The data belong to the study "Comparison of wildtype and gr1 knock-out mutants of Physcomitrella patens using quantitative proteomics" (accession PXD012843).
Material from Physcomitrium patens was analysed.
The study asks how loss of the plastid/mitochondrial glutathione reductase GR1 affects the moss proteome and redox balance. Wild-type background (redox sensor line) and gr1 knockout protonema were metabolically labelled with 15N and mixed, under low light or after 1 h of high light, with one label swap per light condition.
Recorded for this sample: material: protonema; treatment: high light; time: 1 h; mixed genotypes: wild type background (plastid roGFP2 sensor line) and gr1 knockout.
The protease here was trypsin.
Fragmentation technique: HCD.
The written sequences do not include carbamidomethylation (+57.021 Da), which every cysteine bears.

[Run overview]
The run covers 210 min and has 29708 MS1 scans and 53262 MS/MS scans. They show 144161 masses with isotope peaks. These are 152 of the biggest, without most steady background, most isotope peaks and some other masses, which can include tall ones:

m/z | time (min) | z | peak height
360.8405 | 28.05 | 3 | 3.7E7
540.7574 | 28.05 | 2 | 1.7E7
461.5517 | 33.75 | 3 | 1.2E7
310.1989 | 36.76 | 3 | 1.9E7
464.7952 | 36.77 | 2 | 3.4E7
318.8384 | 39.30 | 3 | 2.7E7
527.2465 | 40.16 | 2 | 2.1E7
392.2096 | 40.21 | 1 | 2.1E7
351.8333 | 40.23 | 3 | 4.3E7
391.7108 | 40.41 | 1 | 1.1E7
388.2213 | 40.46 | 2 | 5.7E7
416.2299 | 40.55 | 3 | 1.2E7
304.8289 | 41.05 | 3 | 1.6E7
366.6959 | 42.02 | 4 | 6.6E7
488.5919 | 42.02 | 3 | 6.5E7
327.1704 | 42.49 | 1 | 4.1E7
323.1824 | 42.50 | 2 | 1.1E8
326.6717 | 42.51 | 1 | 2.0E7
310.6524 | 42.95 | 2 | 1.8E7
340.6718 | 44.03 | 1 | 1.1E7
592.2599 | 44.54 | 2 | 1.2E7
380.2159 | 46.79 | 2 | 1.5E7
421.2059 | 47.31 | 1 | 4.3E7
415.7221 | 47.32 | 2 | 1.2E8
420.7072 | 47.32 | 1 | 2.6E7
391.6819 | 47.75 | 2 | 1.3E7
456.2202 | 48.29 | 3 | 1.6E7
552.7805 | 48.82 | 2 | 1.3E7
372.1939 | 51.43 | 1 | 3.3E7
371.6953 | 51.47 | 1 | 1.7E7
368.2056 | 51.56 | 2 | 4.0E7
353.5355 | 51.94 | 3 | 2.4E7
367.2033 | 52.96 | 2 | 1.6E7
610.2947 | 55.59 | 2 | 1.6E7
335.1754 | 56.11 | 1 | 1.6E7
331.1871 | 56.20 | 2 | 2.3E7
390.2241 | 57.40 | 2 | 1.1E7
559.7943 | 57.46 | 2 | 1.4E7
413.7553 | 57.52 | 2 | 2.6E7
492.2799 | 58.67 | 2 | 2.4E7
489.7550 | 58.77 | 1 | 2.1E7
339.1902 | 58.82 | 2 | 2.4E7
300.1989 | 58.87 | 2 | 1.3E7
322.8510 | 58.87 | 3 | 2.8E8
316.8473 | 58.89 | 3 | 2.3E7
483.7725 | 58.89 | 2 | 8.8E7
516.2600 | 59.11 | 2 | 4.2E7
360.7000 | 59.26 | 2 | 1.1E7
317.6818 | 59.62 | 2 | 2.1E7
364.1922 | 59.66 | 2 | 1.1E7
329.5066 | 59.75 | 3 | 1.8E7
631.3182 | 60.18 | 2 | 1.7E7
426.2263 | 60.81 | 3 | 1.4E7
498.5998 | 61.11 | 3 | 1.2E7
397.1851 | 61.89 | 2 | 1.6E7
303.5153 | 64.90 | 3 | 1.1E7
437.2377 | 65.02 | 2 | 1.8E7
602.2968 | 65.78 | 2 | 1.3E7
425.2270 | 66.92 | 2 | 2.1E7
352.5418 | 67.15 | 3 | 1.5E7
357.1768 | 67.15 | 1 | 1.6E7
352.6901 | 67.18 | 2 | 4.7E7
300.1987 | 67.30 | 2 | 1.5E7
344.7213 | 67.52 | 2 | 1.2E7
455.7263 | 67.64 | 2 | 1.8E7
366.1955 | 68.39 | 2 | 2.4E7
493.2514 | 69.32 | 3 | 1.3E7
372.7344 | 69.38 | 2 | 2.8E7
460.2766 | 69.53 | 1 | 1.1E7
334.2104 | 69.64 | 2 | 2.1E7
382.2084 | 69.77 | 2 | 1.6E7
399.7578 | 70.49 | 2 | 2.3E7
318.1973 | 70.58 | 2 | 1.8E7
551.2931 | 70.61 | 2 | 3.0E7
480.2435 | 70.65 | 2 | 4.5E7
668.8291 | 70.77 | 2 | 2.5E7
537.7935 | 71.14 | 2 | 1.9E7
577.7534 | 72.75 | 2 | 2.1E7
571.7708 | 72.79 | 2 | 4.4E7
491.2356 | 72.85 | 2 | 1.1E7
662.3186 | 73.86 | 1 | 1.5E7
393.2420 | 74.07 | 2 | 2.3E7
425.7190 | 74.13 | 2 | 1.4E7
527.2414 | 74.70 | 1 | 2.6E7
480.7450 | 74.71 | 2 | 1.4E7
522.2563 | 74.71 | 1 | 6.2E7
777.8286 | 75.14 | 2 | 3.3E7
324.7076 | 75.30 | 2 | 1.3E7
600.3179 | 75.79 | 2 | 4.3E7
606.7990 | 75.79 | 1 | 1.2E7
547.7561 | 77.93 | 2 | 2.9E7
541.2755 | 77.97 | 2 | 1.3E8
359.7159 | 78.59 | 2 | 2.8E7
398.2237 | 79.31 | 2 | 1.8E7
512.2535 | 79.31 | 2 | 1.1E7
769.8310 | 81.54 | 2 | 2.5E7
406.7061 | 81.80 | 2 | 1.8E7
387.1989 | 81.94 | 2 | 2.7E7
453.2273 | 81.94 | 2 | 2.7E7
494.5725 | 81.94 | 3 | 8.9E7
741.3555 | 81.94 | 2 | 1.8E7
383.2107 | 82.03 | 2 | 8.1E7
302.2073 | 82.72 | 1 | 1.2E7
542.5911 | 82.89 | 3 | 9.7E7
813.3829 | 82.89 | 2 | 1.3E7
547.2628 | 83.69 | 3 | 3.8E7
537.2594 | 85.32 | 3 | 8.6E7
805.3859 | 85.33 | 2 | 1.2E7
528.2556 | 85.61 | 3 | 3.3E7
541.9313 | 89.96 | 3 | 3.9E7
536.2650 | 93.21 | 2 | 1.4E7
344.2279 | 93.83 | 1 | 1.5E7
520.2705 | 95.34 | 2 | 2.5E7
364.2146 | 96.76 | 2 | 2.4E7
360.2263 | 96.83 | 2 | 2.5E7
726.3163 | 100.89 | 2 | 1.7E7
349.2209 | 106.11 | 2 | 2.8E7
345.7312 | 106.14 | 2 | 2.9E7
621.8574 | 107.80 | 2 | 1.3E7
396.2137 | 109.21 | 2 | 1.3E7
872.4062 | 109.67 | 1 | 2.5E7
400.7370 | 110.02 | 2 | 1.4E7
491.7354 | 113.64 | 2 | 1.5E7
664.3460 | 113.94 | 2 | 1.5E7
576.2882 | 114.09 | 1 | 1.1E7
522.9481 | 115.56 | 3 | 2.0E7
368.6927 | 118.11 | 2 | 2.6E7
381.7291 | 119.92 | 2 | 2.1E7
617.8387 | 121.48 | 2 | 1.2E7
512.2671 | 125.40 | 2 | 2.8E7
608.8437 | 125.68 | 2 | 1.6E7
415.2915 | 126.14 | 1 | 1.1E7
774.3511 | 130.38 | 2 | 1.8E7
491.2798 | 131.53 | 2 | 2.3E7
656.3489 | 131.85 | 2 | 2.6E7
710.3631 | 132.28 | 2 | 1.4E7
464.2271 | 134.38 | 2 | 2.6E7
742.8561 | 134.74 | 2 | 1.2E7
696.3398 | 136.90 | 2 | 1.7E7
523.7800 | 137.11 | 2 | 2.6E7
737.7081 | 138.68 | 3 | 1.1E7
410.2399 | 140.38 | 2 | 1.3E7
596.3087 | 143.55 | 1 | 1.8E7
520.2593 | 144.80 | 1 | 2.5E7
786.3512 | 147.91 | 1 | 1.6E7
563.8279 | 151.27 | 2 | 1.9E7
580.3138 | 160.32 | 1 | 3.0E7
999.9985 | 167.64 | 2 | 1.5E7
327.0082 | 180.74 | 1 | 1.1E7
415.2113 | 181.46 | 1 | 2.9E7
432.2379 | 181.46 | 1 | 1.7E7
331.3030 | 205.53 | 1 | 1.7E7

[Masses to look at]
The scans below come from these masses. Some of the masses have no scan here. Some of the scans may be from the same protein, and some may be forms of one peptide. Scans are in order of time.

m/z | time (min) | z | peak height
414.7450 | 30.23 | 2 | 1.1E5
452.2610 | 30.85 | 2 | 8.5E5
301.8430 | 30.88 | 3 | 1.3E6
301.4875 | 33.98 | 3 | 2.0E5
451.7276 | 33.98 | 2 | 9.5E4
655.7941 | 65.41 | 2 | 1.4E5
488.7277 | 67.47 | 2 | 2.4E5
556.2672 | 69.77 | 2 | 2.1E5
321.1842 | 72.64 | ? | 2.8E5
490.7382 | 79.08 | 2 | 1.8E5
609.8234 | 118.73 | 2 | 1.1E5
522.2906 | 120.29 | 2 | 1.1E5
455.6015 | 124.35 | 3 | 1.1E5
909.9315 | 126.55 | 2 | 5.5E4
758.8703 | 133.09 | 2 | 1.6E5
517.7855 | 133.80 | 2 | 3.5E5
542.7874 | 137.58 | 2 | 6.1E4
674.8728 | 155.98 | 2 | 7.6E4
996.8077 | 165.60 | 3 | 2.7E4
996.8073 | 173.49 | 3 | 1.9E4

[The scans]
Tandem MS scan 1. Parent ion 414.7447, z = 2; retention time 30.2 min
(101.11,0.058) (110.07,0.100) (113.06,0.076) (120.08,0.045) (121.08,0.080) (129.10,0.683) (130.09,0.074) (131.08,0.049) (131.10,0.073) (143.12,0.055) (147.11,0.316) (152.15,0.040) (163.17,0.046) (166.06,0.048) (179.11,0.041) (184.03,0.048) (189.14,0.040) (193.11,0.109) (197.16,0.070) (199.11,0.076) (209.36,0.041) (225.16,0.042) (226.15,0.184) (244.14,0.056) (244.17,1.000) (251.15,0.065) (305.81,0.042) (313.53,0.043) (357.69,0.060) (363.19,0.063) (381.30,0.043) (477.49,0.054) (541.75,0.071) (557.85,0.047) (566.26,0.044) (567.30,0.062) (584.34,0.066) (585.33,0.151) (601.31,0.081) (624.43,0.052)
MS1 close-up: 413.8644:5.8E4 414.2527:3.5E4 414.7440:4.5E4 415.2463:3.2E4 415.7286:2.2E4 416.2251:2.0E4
Ranking:
1. KDDLLPK: 0.25
Source protein: Uncharacterized protein (LOC112280145, A0A2K1LA61), if the peptide is right
Fragment annotation: 101.11 a1, 129.10 y1-H2O, 130.09 y1-NH3, 147.11 y1, 226.15 y2-H2O, 244.17 y2, 567.30 b5-H2O, 585.33 b5

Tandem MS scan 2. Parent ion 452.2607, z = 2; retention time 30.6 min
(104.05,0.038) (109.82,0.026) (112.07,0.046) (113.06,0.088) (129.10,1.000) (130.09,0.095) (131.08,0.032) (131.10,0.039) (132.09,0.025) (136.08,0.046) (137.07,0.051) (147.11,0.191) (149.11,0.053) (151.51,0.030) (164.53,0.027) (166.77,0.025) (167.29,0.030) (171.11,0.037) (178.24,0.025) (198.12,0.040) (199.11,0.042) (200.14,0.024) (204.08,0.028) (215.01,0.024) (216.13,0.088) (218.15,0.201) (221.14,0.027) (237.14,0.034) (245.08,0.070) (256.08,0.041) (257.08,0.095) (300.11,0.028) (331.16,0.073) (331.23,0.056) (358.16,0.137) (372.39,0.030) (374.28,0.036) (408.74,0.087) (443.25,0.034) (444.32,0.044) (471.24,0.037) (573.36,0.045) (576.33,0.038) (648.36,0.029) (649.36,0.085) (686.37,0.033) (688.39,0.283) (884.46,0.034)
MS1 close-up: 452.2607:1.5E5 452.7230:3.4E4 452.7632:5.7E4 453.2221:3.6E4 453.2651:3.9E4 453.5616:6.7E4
Ranking:
1. SKDELIAK: 0.99
Source protein: LysM domain-containing protein (A0A7I4ARF2)
Fragment annotation: 129.10 y1-H2O, 130.09 y1-NH3, 147.11 y1, 198.12 b2-H2O, 199.11 b2-NH3, 200.14 y2-H2O, 216.13 b2, 218.15 y2, 331.16 b3, 331.23 y3, 358.16 int DEL, 408.74 y7(2+), 443.25 precursor-H2O(2+), 444.32 y4, 471.24 int DELI, 573.36 y5, 686.37 b6, 688.39 y6

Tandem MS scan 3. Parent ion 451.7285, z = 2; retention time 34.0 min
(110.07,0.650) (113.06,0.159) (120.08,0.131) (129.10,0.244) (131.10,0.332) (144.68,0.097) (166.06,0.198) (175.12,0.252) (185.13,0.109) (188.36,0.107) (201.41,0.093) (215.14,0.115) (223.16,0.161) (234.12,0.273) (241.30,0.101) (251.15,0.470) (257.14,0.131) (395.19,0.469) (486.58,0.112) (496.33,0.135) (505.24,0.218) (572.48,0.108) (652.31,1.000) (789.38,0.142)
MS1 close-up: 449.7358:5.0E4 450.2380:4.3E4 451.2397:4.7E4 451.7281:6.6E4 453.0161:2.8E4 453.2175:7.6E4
Ranking:
1. LHFESNR: 0.98
Source protein: Calcineurin-like phosphoesterase domain-containing protein (LOC112290065, A0A2K1JRS2)
Fragment annotation: 110.07 H immonium, 120.08 F immonium, 175.12 y1, 223.16 a2, 251.15 b2, 395.19 y6(2+), 505.24 y4, 652.31 y5, 789.38 y6

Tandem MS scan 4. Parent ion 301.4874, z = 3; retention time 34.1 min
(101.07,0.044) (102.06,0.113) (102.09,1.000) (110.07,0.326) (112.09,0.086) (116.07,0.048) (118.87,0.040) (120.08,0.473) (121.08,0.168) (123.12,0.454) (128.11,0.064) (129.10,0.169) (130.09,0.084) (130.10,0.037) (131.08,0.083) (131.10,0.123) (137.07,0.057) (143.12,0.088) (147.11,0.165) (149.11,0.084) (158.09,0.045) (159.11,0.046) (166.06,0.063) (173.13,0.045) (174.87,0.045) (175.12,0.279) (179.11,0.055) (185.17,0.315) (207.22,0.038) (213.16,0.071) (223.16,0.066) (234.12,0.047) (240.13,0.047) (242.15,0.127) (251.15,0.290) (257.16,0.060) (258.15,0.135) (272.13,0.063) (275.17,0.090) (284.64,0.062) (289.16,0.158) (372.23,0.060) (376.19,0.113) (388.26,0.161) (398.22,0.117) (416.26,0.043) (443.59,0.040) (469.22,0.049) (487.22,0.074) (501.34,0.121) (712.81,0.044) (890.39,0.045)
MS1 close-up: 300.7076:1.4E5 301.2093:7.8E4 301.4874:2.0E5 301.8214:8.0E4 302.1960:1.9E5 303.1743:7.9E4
Ranking:
1. LHFESNR: 0.95
Source protein: Calcineurin-like phosphoesterase domain-containing protein (LOC112290065, A0A2K1JRS2)
Fragment annotation: 102.06 E immonium, 110.07 H immonium, 112.09 R-NH3 immonium, 120.08 F immonium, 158.09 y1-NH3, 175.12 y1, 223.16 a2, 251.15 b2, 272.13 y2-NH3, 289.16 y2, 376.19 y3, 398.22 b3, 487.22 y4-H2O

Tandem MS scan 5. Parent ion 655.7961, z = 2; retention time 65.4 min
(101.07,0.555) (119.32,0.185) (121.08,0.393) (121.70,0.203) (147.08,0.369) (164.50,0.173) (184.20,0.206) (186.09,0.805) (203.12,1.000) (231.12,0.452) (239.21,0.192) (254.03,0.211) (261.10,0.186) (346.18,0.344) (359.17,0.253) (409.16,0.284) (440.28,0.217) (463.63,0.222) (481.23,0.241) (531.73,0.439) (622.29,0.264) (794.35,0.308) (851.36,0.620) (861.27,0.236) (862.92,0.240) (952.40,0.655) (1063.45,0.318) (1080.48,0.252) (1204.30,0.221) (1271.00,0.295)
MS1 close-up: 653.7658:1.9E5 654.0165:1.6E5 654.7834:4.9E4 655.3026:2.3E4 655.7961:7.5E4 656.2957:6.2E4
Ranking:
1. MVQTGGDFEGNR: 0.99
Source protein: Galactose oxidase-like Early set domain-containing protein (LOC112272868, A9T670)
Fragment annotation: 101.07 Q immonium, 203.12 a2, 231.12 b2, 346.18 y3, 359.17 b3, 531.73 y10-H2O(2+), 622.29 y5, 794.35 y7, 851.36 y8, 952.40 y9, 1063.45 y10-NH3, 1080.48 y10

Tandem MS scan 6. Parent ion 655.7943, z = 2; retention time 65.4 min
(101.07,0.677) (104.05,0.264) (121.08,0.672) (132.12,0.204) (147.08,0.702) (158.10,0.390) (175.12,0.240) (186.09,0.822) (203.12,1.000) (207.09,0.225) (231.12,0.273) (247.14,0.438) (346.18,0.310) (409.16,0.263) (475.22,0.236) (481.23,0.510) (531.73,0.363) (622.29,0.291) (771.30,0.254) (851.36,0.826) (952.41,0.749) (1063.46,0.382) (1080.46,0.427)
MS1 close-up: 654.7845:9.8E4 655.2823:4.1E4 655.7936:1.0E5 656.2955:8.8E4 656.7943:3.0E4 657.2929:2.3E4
The same precursor as scan 5 and at about the same time. Shared peaks include scan 5's b2, y3, y5, y8, y9 and y10.
Ranking:
1. MVQTGGDFEGNR: 0.99
Source protein: Galactose oxidase-like Early set domain-containing protein (LOC112272868, A9T670)
Fragment annotation: 101.07 Q immonium, 104.05 M immonium, 175.12 y1, 203.12 a2, 231.12 b2, 346.18 y3, 475.22 y4, 531.73 y10-H2O(2+), 622.29 y5, 851.36 y8, 952.41 y9, 1080.46 y10

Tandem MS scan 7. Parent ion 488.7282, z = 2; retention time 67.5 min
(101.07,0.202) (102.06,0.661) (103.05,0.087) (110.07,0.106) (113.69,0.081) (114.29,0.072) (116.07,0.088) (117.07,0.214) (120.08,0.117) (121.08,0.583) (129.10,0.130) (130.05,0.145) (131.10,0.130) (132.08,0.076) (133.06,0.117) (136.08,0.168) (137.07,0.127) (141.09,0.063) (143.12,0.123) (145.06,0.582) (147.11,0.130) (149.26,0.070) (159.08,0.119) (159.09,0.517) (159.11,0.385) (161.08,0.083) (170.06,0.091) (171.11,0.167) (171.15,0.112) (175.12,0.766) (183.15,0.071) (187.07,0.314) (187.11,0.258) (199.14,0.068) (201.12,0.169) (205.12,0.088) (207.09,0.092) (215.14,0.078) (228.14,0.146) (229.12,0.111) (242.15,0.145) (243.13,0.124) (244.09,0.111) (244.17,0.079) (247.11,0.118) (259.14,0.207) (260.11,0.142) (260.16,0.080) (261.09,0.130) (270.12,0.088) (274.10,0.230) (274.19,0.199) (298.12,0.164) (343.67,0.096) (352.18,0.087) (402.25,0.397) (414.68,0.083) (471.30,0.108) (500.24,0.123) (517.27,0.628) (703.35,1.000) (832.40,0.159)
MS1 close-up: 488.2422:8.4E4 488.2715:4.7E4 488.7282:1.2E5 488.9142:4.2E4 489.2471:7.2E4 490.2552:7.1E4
Ranking:
1. SGEWDQVR: 0.99
Source protein: phosphoglycerate mutase (2,3-diphosphoglycerate-independent) (LOC112287967, A9T0F6)
Fragment annotation: 101.07 Q immonium, 102.06 E immonium, 117.07 a2, 145.06 b2, 159.08 int GE-CO, 159.09 W immonium, 175.12 y1, 187.07 int GE, 228.14 int QV, 244.09 int DQ, 259.14 y4(2+), 274.10 b3, 274.19 y2, 343.67 y5-NH3(2+), 352.18 y5(2+), 402.25 y3, 500.24 y4-NH3, 517.27 y4, 703.35 y5, 832.40 y6

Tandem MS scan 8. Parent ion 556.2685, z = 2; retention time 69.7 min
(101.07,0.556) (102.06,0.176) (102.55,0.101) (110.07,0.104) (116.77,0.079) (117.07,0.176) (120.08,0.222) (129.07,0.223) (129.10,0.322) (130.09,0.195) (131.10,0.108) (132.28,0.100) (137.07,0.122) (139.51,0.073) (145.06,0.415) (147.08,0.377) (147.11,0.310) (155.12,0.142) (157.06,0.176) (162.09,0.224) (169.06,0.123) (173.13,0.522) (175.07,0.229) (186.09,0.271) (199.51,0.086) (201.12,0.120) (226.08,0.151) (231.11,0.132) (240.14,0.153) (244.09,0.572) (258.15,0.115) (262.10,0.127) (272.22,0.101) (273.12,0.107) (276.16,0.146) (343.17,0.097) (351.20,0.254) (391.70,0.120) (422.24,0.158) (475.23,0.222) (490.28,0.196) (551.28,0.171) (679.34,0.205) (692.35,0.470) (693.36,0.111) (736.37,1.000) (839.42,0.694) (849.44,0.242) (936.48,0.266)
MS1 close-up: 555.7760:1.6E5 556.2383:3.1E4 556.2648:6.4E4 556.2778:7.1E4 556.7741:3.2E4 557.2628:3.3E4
Ranking:
1. SGQFSDTLEK: 0.99
Source protein: phosphoglycerate mutase (2,3-diphosphoglycerate-independent) (LOC112287967, A9T0F6)
Fragment annotation: 101.07 Q immonium, 102.06 E immonium, 117.07 a2, 120.08 F immonium, 129.10 y1-H2O, 130.09 y1-NH3, 145.06 b2, 147.11 y1, 258.15 y2-H2O, 273.12 b3, 276.16 y2, 475.23 y8-H2O(2+), 490.28 y4, 692.35 y6, 839.42 y7
Another precursor seems to contribute: SSSLGQEAGFK (2+), giving 175.07 b2, 262.10 b3, 351.20 y3, 422.24 y4, 551.28 y5, 679.34 y6, 736.37 y7, 849.44 y8, 936.48 y9

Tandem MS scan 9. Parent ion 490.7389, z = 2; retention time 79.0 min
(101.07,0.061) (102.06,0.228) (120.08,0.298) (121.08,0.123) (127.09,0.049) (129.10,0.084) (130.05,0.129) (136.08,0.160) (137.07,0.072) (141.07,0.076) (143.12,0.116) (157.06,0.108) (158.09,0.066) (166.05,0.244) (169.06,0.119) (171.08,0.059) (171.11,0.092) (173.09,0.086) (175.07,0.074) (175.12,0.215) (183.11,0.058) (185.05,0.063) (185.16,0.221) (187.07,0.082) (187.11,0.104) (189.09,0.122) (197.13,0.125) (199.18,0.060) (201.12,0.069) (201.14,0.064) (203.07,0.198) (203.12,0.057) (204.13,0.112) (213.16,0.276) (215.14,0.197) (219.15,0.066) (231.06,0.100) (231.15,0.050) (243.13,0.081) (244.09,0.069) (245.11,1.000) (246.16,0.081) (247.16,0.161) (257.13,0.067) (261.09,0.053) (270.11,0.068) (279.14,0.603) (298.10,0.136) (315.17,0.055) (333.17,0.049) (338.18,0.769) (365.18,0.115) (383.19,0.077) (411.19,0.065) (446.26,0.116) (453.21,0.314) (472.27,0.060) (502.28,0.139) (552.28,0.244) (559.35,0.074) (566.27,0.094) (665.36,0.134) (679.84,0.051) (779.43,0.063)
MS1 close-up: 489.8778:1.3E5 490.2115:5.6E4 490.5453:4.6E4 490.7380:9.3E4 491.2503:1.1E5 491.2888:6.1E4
Ranking:
1. EGELVDYR: 0.99
Source protein: 4-hydroxy-3-methylbut-2-en-1-yl diphosphate synthase (ferredoxin), chloroplastic (LOC112296118, A0A2K1IYN5)
Fragment annotation: 102.06 a1, 136.08 Y immonium, 158.09 y1-NH3, 169.06 b2-H2O, 175.12 y1, 187.07 b2, 298.10 b3-H2O, 338.18 y2, 411.19 b4-H2O, 453.21 y3, 552.28 y4, 665.36 y5

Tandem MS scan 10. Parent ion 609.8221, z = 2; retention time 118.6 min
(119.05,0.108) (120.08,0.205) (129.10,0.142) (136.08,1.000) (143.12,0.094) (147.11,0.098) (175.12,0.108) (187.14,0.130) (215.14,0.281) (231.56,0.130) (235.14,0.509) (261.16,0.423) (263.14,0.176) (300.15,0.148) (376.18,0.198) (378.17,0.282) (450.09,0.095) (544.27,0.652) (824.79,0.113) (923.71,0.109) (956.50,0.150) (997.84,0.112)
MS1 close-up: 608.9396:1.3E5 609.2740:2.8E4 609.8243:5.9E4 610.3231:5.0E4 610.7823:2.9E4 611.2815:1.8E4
Ranking:
1. YVDIAIPAN(+0.98)NK: 0.95
2. YVDIAIPANN(+0.98)K: 0.05
Source protein: Small ribosomal subunit protein uS2 (LOC112290941, A0A2K1JHY8)
Fragment annotation under the best match: 129.10 y1-H2O, 136.08 Y immonium, 147.11 y1, 235.14 a2, 261.16 y2, 263.14 b2, 300.15 int DIA, 376.18 y3, 378.17 b3, 544.27 y5, 956.50 y9

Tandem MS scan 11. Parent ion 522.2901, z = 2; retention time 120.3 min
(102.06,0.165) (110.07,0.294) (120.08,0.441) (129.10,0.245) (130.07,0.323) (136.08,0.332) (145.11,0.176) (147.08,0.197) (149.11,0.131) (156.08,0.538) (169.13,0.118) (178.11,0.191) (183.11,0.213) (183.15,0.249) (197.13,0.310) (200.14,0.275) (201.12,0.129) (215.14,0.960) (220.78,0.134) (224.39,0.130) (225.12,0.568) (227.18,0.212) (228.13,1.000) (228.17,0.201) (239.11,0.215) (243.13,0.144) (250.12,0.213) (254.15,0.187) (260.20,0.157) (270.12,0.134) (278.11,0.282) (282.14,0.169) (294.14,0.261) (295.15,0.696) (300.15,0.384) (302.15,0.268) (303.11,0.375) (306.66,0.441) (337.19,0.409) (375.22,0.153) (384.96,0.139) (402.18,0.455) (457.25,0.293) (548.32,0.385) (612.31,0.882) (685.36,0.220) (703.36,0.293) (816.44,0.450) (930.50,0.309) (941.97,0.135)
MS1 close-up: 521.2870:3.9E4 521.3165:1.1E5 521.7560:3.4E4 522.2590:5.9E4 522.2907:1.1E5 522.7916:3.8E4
Ranking:
1. ININVDDLK: 0.85
Source protein: cysteine desulfurase (LOC112279164, A0A2K1L2H1)
Fragment annotation: 129.10 y1-H2O, 200.14 a2, 228.13 b2, 260.20 y2, 375.22 y3, 685.36 y6-H2O, 703.36 y6, 816.44 y7, 930.50 y8

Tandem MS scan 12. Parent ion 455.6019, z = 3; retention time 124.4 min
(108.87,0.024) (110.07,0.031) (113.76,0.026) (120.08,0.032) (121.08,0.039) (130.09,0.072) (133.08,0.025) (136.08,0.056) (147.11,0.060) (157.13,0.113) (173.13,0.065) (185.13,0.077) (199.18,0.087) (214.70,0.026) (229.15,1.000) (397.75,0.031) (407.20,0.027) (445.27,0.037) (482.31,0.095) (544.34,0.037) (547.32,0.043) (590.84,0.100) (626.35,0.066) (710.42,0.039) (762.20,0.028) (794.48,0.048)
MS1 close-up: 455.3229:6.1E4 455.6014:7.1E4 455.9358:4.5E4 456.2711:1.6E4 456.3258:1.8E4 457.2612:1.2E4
Ranking:
1. IASGLEHLVGAGLK: 0.99
Source protein: U2A'/phosphoprotein 32 family A C-terminal domain-containing protein (LOC112278791, A0A2K1L2X3)
Fragment annotation: 110.07 H immonium, 130.09 y1-NH3, 147.11 y1, 157.13 a2, 185.13 b2, 397.75 y8(2+), 445.27 y5, 544.34 y6, 547.32 y11(2+), 590.84 y12(2+), 626.35 y13(2+), 794.48 y8

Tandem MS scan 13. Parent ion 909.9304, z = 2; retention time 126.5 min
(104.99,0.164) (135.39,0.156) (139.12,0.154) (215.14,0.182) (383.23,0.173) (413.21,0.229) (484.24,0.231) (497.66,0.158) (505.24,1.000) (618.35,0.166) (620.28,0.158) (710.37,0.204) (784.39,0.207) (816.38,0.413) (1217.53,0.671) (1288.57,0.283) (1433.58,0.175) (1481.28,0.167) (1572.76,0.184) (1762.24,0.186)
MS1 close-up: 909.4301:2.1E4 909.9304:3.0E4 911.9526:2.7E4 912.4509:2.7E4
Ranking:
1. VSLTEAPEEEIDPCTK as its M+1 isotope: 0.90
Source protein: 4-hydroxy-3-methylbut-2-en-1-yl diphosphate synthase (ferredoxin), chloroplastic (LOC112296118, A0A2K1IYN5)
Fragment annotation: 215.14 int LT, 383.23 b4-H2O, 505.24 y4, 620.28 y5, 816.38 y14(2+), 1217.53 y10, 1288.57 y11

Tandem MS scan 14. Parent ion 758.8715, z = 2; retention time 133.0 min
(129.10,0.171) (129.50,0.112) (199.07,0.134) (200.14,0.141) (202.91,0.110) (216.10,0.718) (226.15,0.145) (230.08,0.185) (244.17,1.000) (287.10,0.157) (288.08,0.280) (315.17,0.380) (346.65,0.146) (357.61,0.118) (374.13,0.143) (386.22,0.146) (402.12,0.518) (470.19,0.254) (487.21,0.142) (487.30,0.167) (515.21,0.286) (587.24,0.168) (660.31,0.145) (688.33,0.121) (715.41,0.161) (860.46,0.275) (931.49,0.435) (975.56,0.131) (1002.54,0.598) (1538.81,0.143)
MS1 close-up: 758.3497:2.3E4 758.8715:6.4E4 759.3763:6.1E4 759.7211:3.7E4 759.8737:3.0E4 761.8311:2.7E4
Ranking:
1. DGDNIAAGESIMVPK: 0.90
Source protein: LysM domain-containing protein (A0A7I4ARF2)
Fragment annotation: 129.10 y1-H2O, 226.15 y2-H2O, 230.08 int DN, 244.17 y2, 287.10 int GDN, 288.08 b3, 374.13 a4, 402.12 b4, 487.21 a5, 515.21 b5, 860.46 y8, 931.49 y9, 1002.54 y10

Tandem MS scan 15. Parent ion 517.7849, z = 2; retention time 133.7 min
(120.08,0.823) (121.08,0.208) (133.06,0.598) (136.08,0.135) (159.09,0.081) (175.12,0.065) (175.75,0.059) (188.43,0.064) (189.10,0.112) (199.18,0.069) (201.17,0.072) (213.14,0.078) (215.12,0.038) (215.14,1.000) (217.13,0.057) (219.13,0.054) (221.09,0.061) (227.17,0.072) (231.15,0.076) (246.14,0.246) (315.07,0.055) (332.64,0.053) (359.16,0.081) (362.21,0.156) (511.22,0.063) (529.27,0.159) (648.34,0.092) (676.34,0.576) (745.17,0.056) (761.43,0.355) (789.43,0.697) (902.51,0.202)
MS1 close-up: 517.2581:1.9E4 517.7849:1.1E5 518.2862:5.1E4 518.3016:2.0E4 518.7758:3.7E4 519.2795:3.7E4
Ranking:
1. RSDGIFIIN: 0.99
Source protein: Small ribosomal subunit protein uS2 (LOC112290941, A0A2K1JHY8)
Fragment annotation: 120.08 F immonium, 133.06 y1, 199.18 int II-CO, 227.17 int II, 246.14 y2, 359.16 b3, 529.27 b5, 648.34 a6, 676.34 b6, 761.43 a7, 789.43 b7, 902.51 b8

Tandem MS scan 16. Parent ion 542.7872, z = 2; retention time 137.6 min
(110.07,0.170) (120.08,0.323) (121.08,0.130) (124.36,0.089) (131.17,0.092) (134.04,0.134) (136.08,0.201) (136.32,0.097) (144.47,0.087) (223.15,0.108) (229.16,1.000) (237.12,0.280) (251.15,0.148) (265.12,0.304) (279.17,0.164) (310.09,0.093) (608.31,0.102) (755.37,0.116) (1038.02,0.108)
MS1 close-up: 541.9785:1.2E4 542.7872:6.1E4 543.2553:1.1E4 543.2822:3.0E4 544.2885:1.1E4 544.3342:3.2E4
Ranking:
1. HIEEVFTPL: 0.99
Source protein: 4-hydroxy-3-methylbut-2-en-1-yl diphosphate synthase (ferredoxin), chloroplastic (LOC112296118, A0A2K1IYN5)
Fragment annotation: 110.07 H immonium, 120.08 F immonium, 223.15 a2, 229.16 y2, 251.15 b2, 608.31 b5, 755.37 b6

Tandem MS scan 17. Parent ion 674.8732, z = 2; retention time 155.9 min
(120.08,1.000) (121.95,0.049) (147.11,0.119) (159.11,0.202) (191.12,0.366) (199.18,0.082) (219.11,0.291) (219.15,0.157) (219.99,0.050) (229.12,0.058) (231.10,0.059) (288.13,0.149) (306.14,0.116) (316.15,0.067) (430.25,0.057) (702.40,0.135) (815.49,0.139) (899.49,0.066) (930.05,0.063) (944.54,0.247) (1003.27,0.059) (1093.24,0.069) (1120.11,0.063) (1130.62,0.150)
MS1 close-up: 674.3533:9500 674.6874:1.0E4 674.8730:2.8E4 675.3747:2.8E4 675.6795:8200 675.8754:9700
Ranking:
1. FASVELVDEVIK: 0.99
Source protein: serine--tRNA ligase (LOC112290605, A0A7I4AHZ5)
Fragment annotation: 120.08 F immonium, 147.11 y1, 191.12 a2, 219.11 b2, 229.12 int VE, 288.13 b3-H2O, 306.14 b3, 316.15 int SVE, 702.40 y6, 815.49 y7, 944.54 y8, 1130.62 y10

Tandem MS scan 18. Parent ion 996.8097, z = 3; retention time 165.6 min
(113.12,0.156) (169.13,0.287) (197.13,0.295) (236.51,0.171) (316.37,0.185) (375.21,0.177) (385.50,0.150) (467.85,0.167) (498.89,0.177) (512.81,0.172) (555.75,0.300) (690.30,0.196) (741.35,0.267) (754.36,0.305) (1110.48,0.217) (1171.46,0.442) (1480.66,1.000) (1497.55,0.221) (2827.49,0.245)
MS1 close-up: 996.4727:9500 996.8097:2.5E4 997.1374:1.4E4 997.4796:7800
Ranking:
1. TDHQPIM(+15.99)EAALGNIPVIAFCDTDSPMK as its M+1 isotope: 0.60
Source protein: Small ribosomal subunit protein uS2 (LOC112290941, A0A2K1JHY8), if the peptide is right
Fragment annotation: 169.13 int PV-CO, 197.13 int PV, 754.36 b14(2+), 1110.48 b10, 1171.46 y10, 1480.66 y13

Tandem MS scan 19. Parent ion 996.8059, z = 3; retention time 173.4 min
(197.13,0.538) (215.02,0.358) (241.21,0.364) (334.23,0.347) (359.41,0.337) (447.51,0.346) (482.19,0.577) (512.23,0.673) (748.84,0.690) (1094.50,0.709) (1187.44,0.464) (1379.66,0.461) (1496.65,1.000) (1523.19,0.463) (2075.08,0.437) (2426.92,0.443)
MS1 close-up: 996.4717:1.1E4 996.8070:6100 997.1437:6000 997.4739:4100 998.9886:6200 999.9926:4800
Ranking:
1. TDHQPIMEAALGNIPVIAFCDTDSPM(+15.99)K as its M+1 isotope: 0.60
Source protein: Small ribosomal subunit protein uS2 (LOC112290941, A0A2K1JHY8), if the peptide is right
Fragment annotation: 197.13 int PV, 482.19 b4, 512.23 b9(2+), 748.84 y13(2+), 1094.50 b10, 1496.65 y13

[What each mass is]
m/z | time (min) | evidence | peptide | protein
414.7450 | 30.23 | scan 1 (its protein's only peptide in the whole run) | KDDLLPK (only a guess) | Uncharacterized protein (A0A2K1LA61), if the peptide is right (rests on one peptide)
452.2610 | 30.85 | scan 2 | SKDELIAK | LysM domain-containing protein (A0A7I4ARF2)
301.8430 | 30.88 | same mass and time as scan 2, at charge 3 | SKDELIAK | LysM domain-containing protein (A0A7I4ARF2)
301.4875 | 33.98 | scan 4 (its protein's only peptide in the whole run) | LHFESNR | Calcineurin-like phosphoesterase domain-containing protein (A0A2K1JRS2) (rests on one peptide)
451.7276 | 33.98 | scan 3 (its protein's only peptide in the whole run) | LHFESNR | Calcineurin-like phosphoesterase domain-containing protein (A0A2K1JRS2) (rests on one peptide)
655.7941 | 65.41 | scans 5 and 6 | MVQTGGDFEGNR | Galactose oxidase-like Early set domain-containing protein (A9T670)
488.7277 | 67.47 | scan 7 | SGEWDQVR | phosphoglycerate mutase (2,3-diphosphoglycerate-independent) (A9T0F6)
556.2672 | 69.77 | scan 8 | SGQFSDTLEK | phosphoglycerate mutase (2,3-diphosphoglycerate-independent) (A9T0F6)
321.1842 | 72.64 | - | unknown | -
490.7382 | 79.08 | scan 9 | EGELVDYR | 4-hydroxy-3-methylbut-2-en-1-yl diphosphate synthase (ferredoxin), chloroplastic (A0A2K1IYN5)
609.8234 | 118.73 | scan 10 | YVDIAIPAN(+0.98)NK (site uncertain) | Small ribosomal subunit protein uS2 (A0A2K1JHY8)
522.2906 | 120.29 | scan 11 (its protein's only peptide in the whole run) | ININVDDLK | cysteine desulfurase (A0A2K1L2H1) (rests on one peptide)
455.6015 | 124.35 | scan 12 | IASGLEHLVGAGLK | U2A'/phosphoprotein 32 family A C-terminal domain-containing protein (A0A2K1L2X3)
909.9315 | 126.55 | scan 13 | VSLTEAPEEEIDPCTK as its M+1 isotope | 4-hydroxy-3-methylbut-2-en-1-yl diphosphate synthase (ferredoxin), chloroplastic (A0A2K1IYN5)
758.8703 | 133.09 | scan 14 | DGDNIAAGESIMVPK | LysM domain-containing protein (A0A7I4ARF2)
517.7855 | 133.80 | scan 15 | RSDGIFIIN | Small ribosomal subunit protein uS2 (A0A2K1JHY8)
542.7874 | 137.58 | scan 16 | HIEEVFTPL | 4-hydroxy-3-methylbut-2-en-1-yl diphosphate synthase (ferredoxin), chloroplastic (A0A2K1IYN5)
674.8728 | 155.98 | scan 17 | FASVELVDEVIK | serine--tRNA ligase (A0A7I4AHZ5)
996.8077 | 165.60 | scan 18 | TDHQPIM(+15.99)EAALGNIPVIAFCDTDSPMK as its M+1 isotope (uncertain) | Small ribosomal subunit protein uS2 (A0A2K1JHY8), if the peptide is right
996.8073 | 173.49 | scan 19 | TDHQPIMEAALGNIPVIAFCDTDSPM(+15.99)K as its M+1 isotope (uncertain) | Small ribosomal subunit protein uS2 (A0A2K1JHY8), if the peptide is right

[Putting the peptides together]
- Scans 2 and 14: 2 peptides of LysM domain-containing protein (A0A7I4ARF2). These scans cover residues 88-95 and 204-218 of its 218 residues.
- Scans 7 and 8: 2 peptides of phosphoglycerate mutase (2,3-diphosphoglycerate-independent) (LOC112287967, A9T0F6). These scans cover residues 374-383 and 416-423 of its 559 residues.
- Scans 9, 13 and 16: 3 peptides of 4-hydroxy-3-methylbut-2-en-1-yl diphosphate synthase (ferredoxin), chloroplastic (LOC112296118, A0A2K1IYN5). These scans cover residues 224-232, 353-368 and 408-415 of its 751 residues.
- Scans 10 and 15: 2 peptides of Small ribosomal subunit protein uS2 (LOC112290941, A0A2K1JHY8). These scans cover residues 33-41 and 147-157 of its 310 residues. Scans 18 and 19 may belong here too.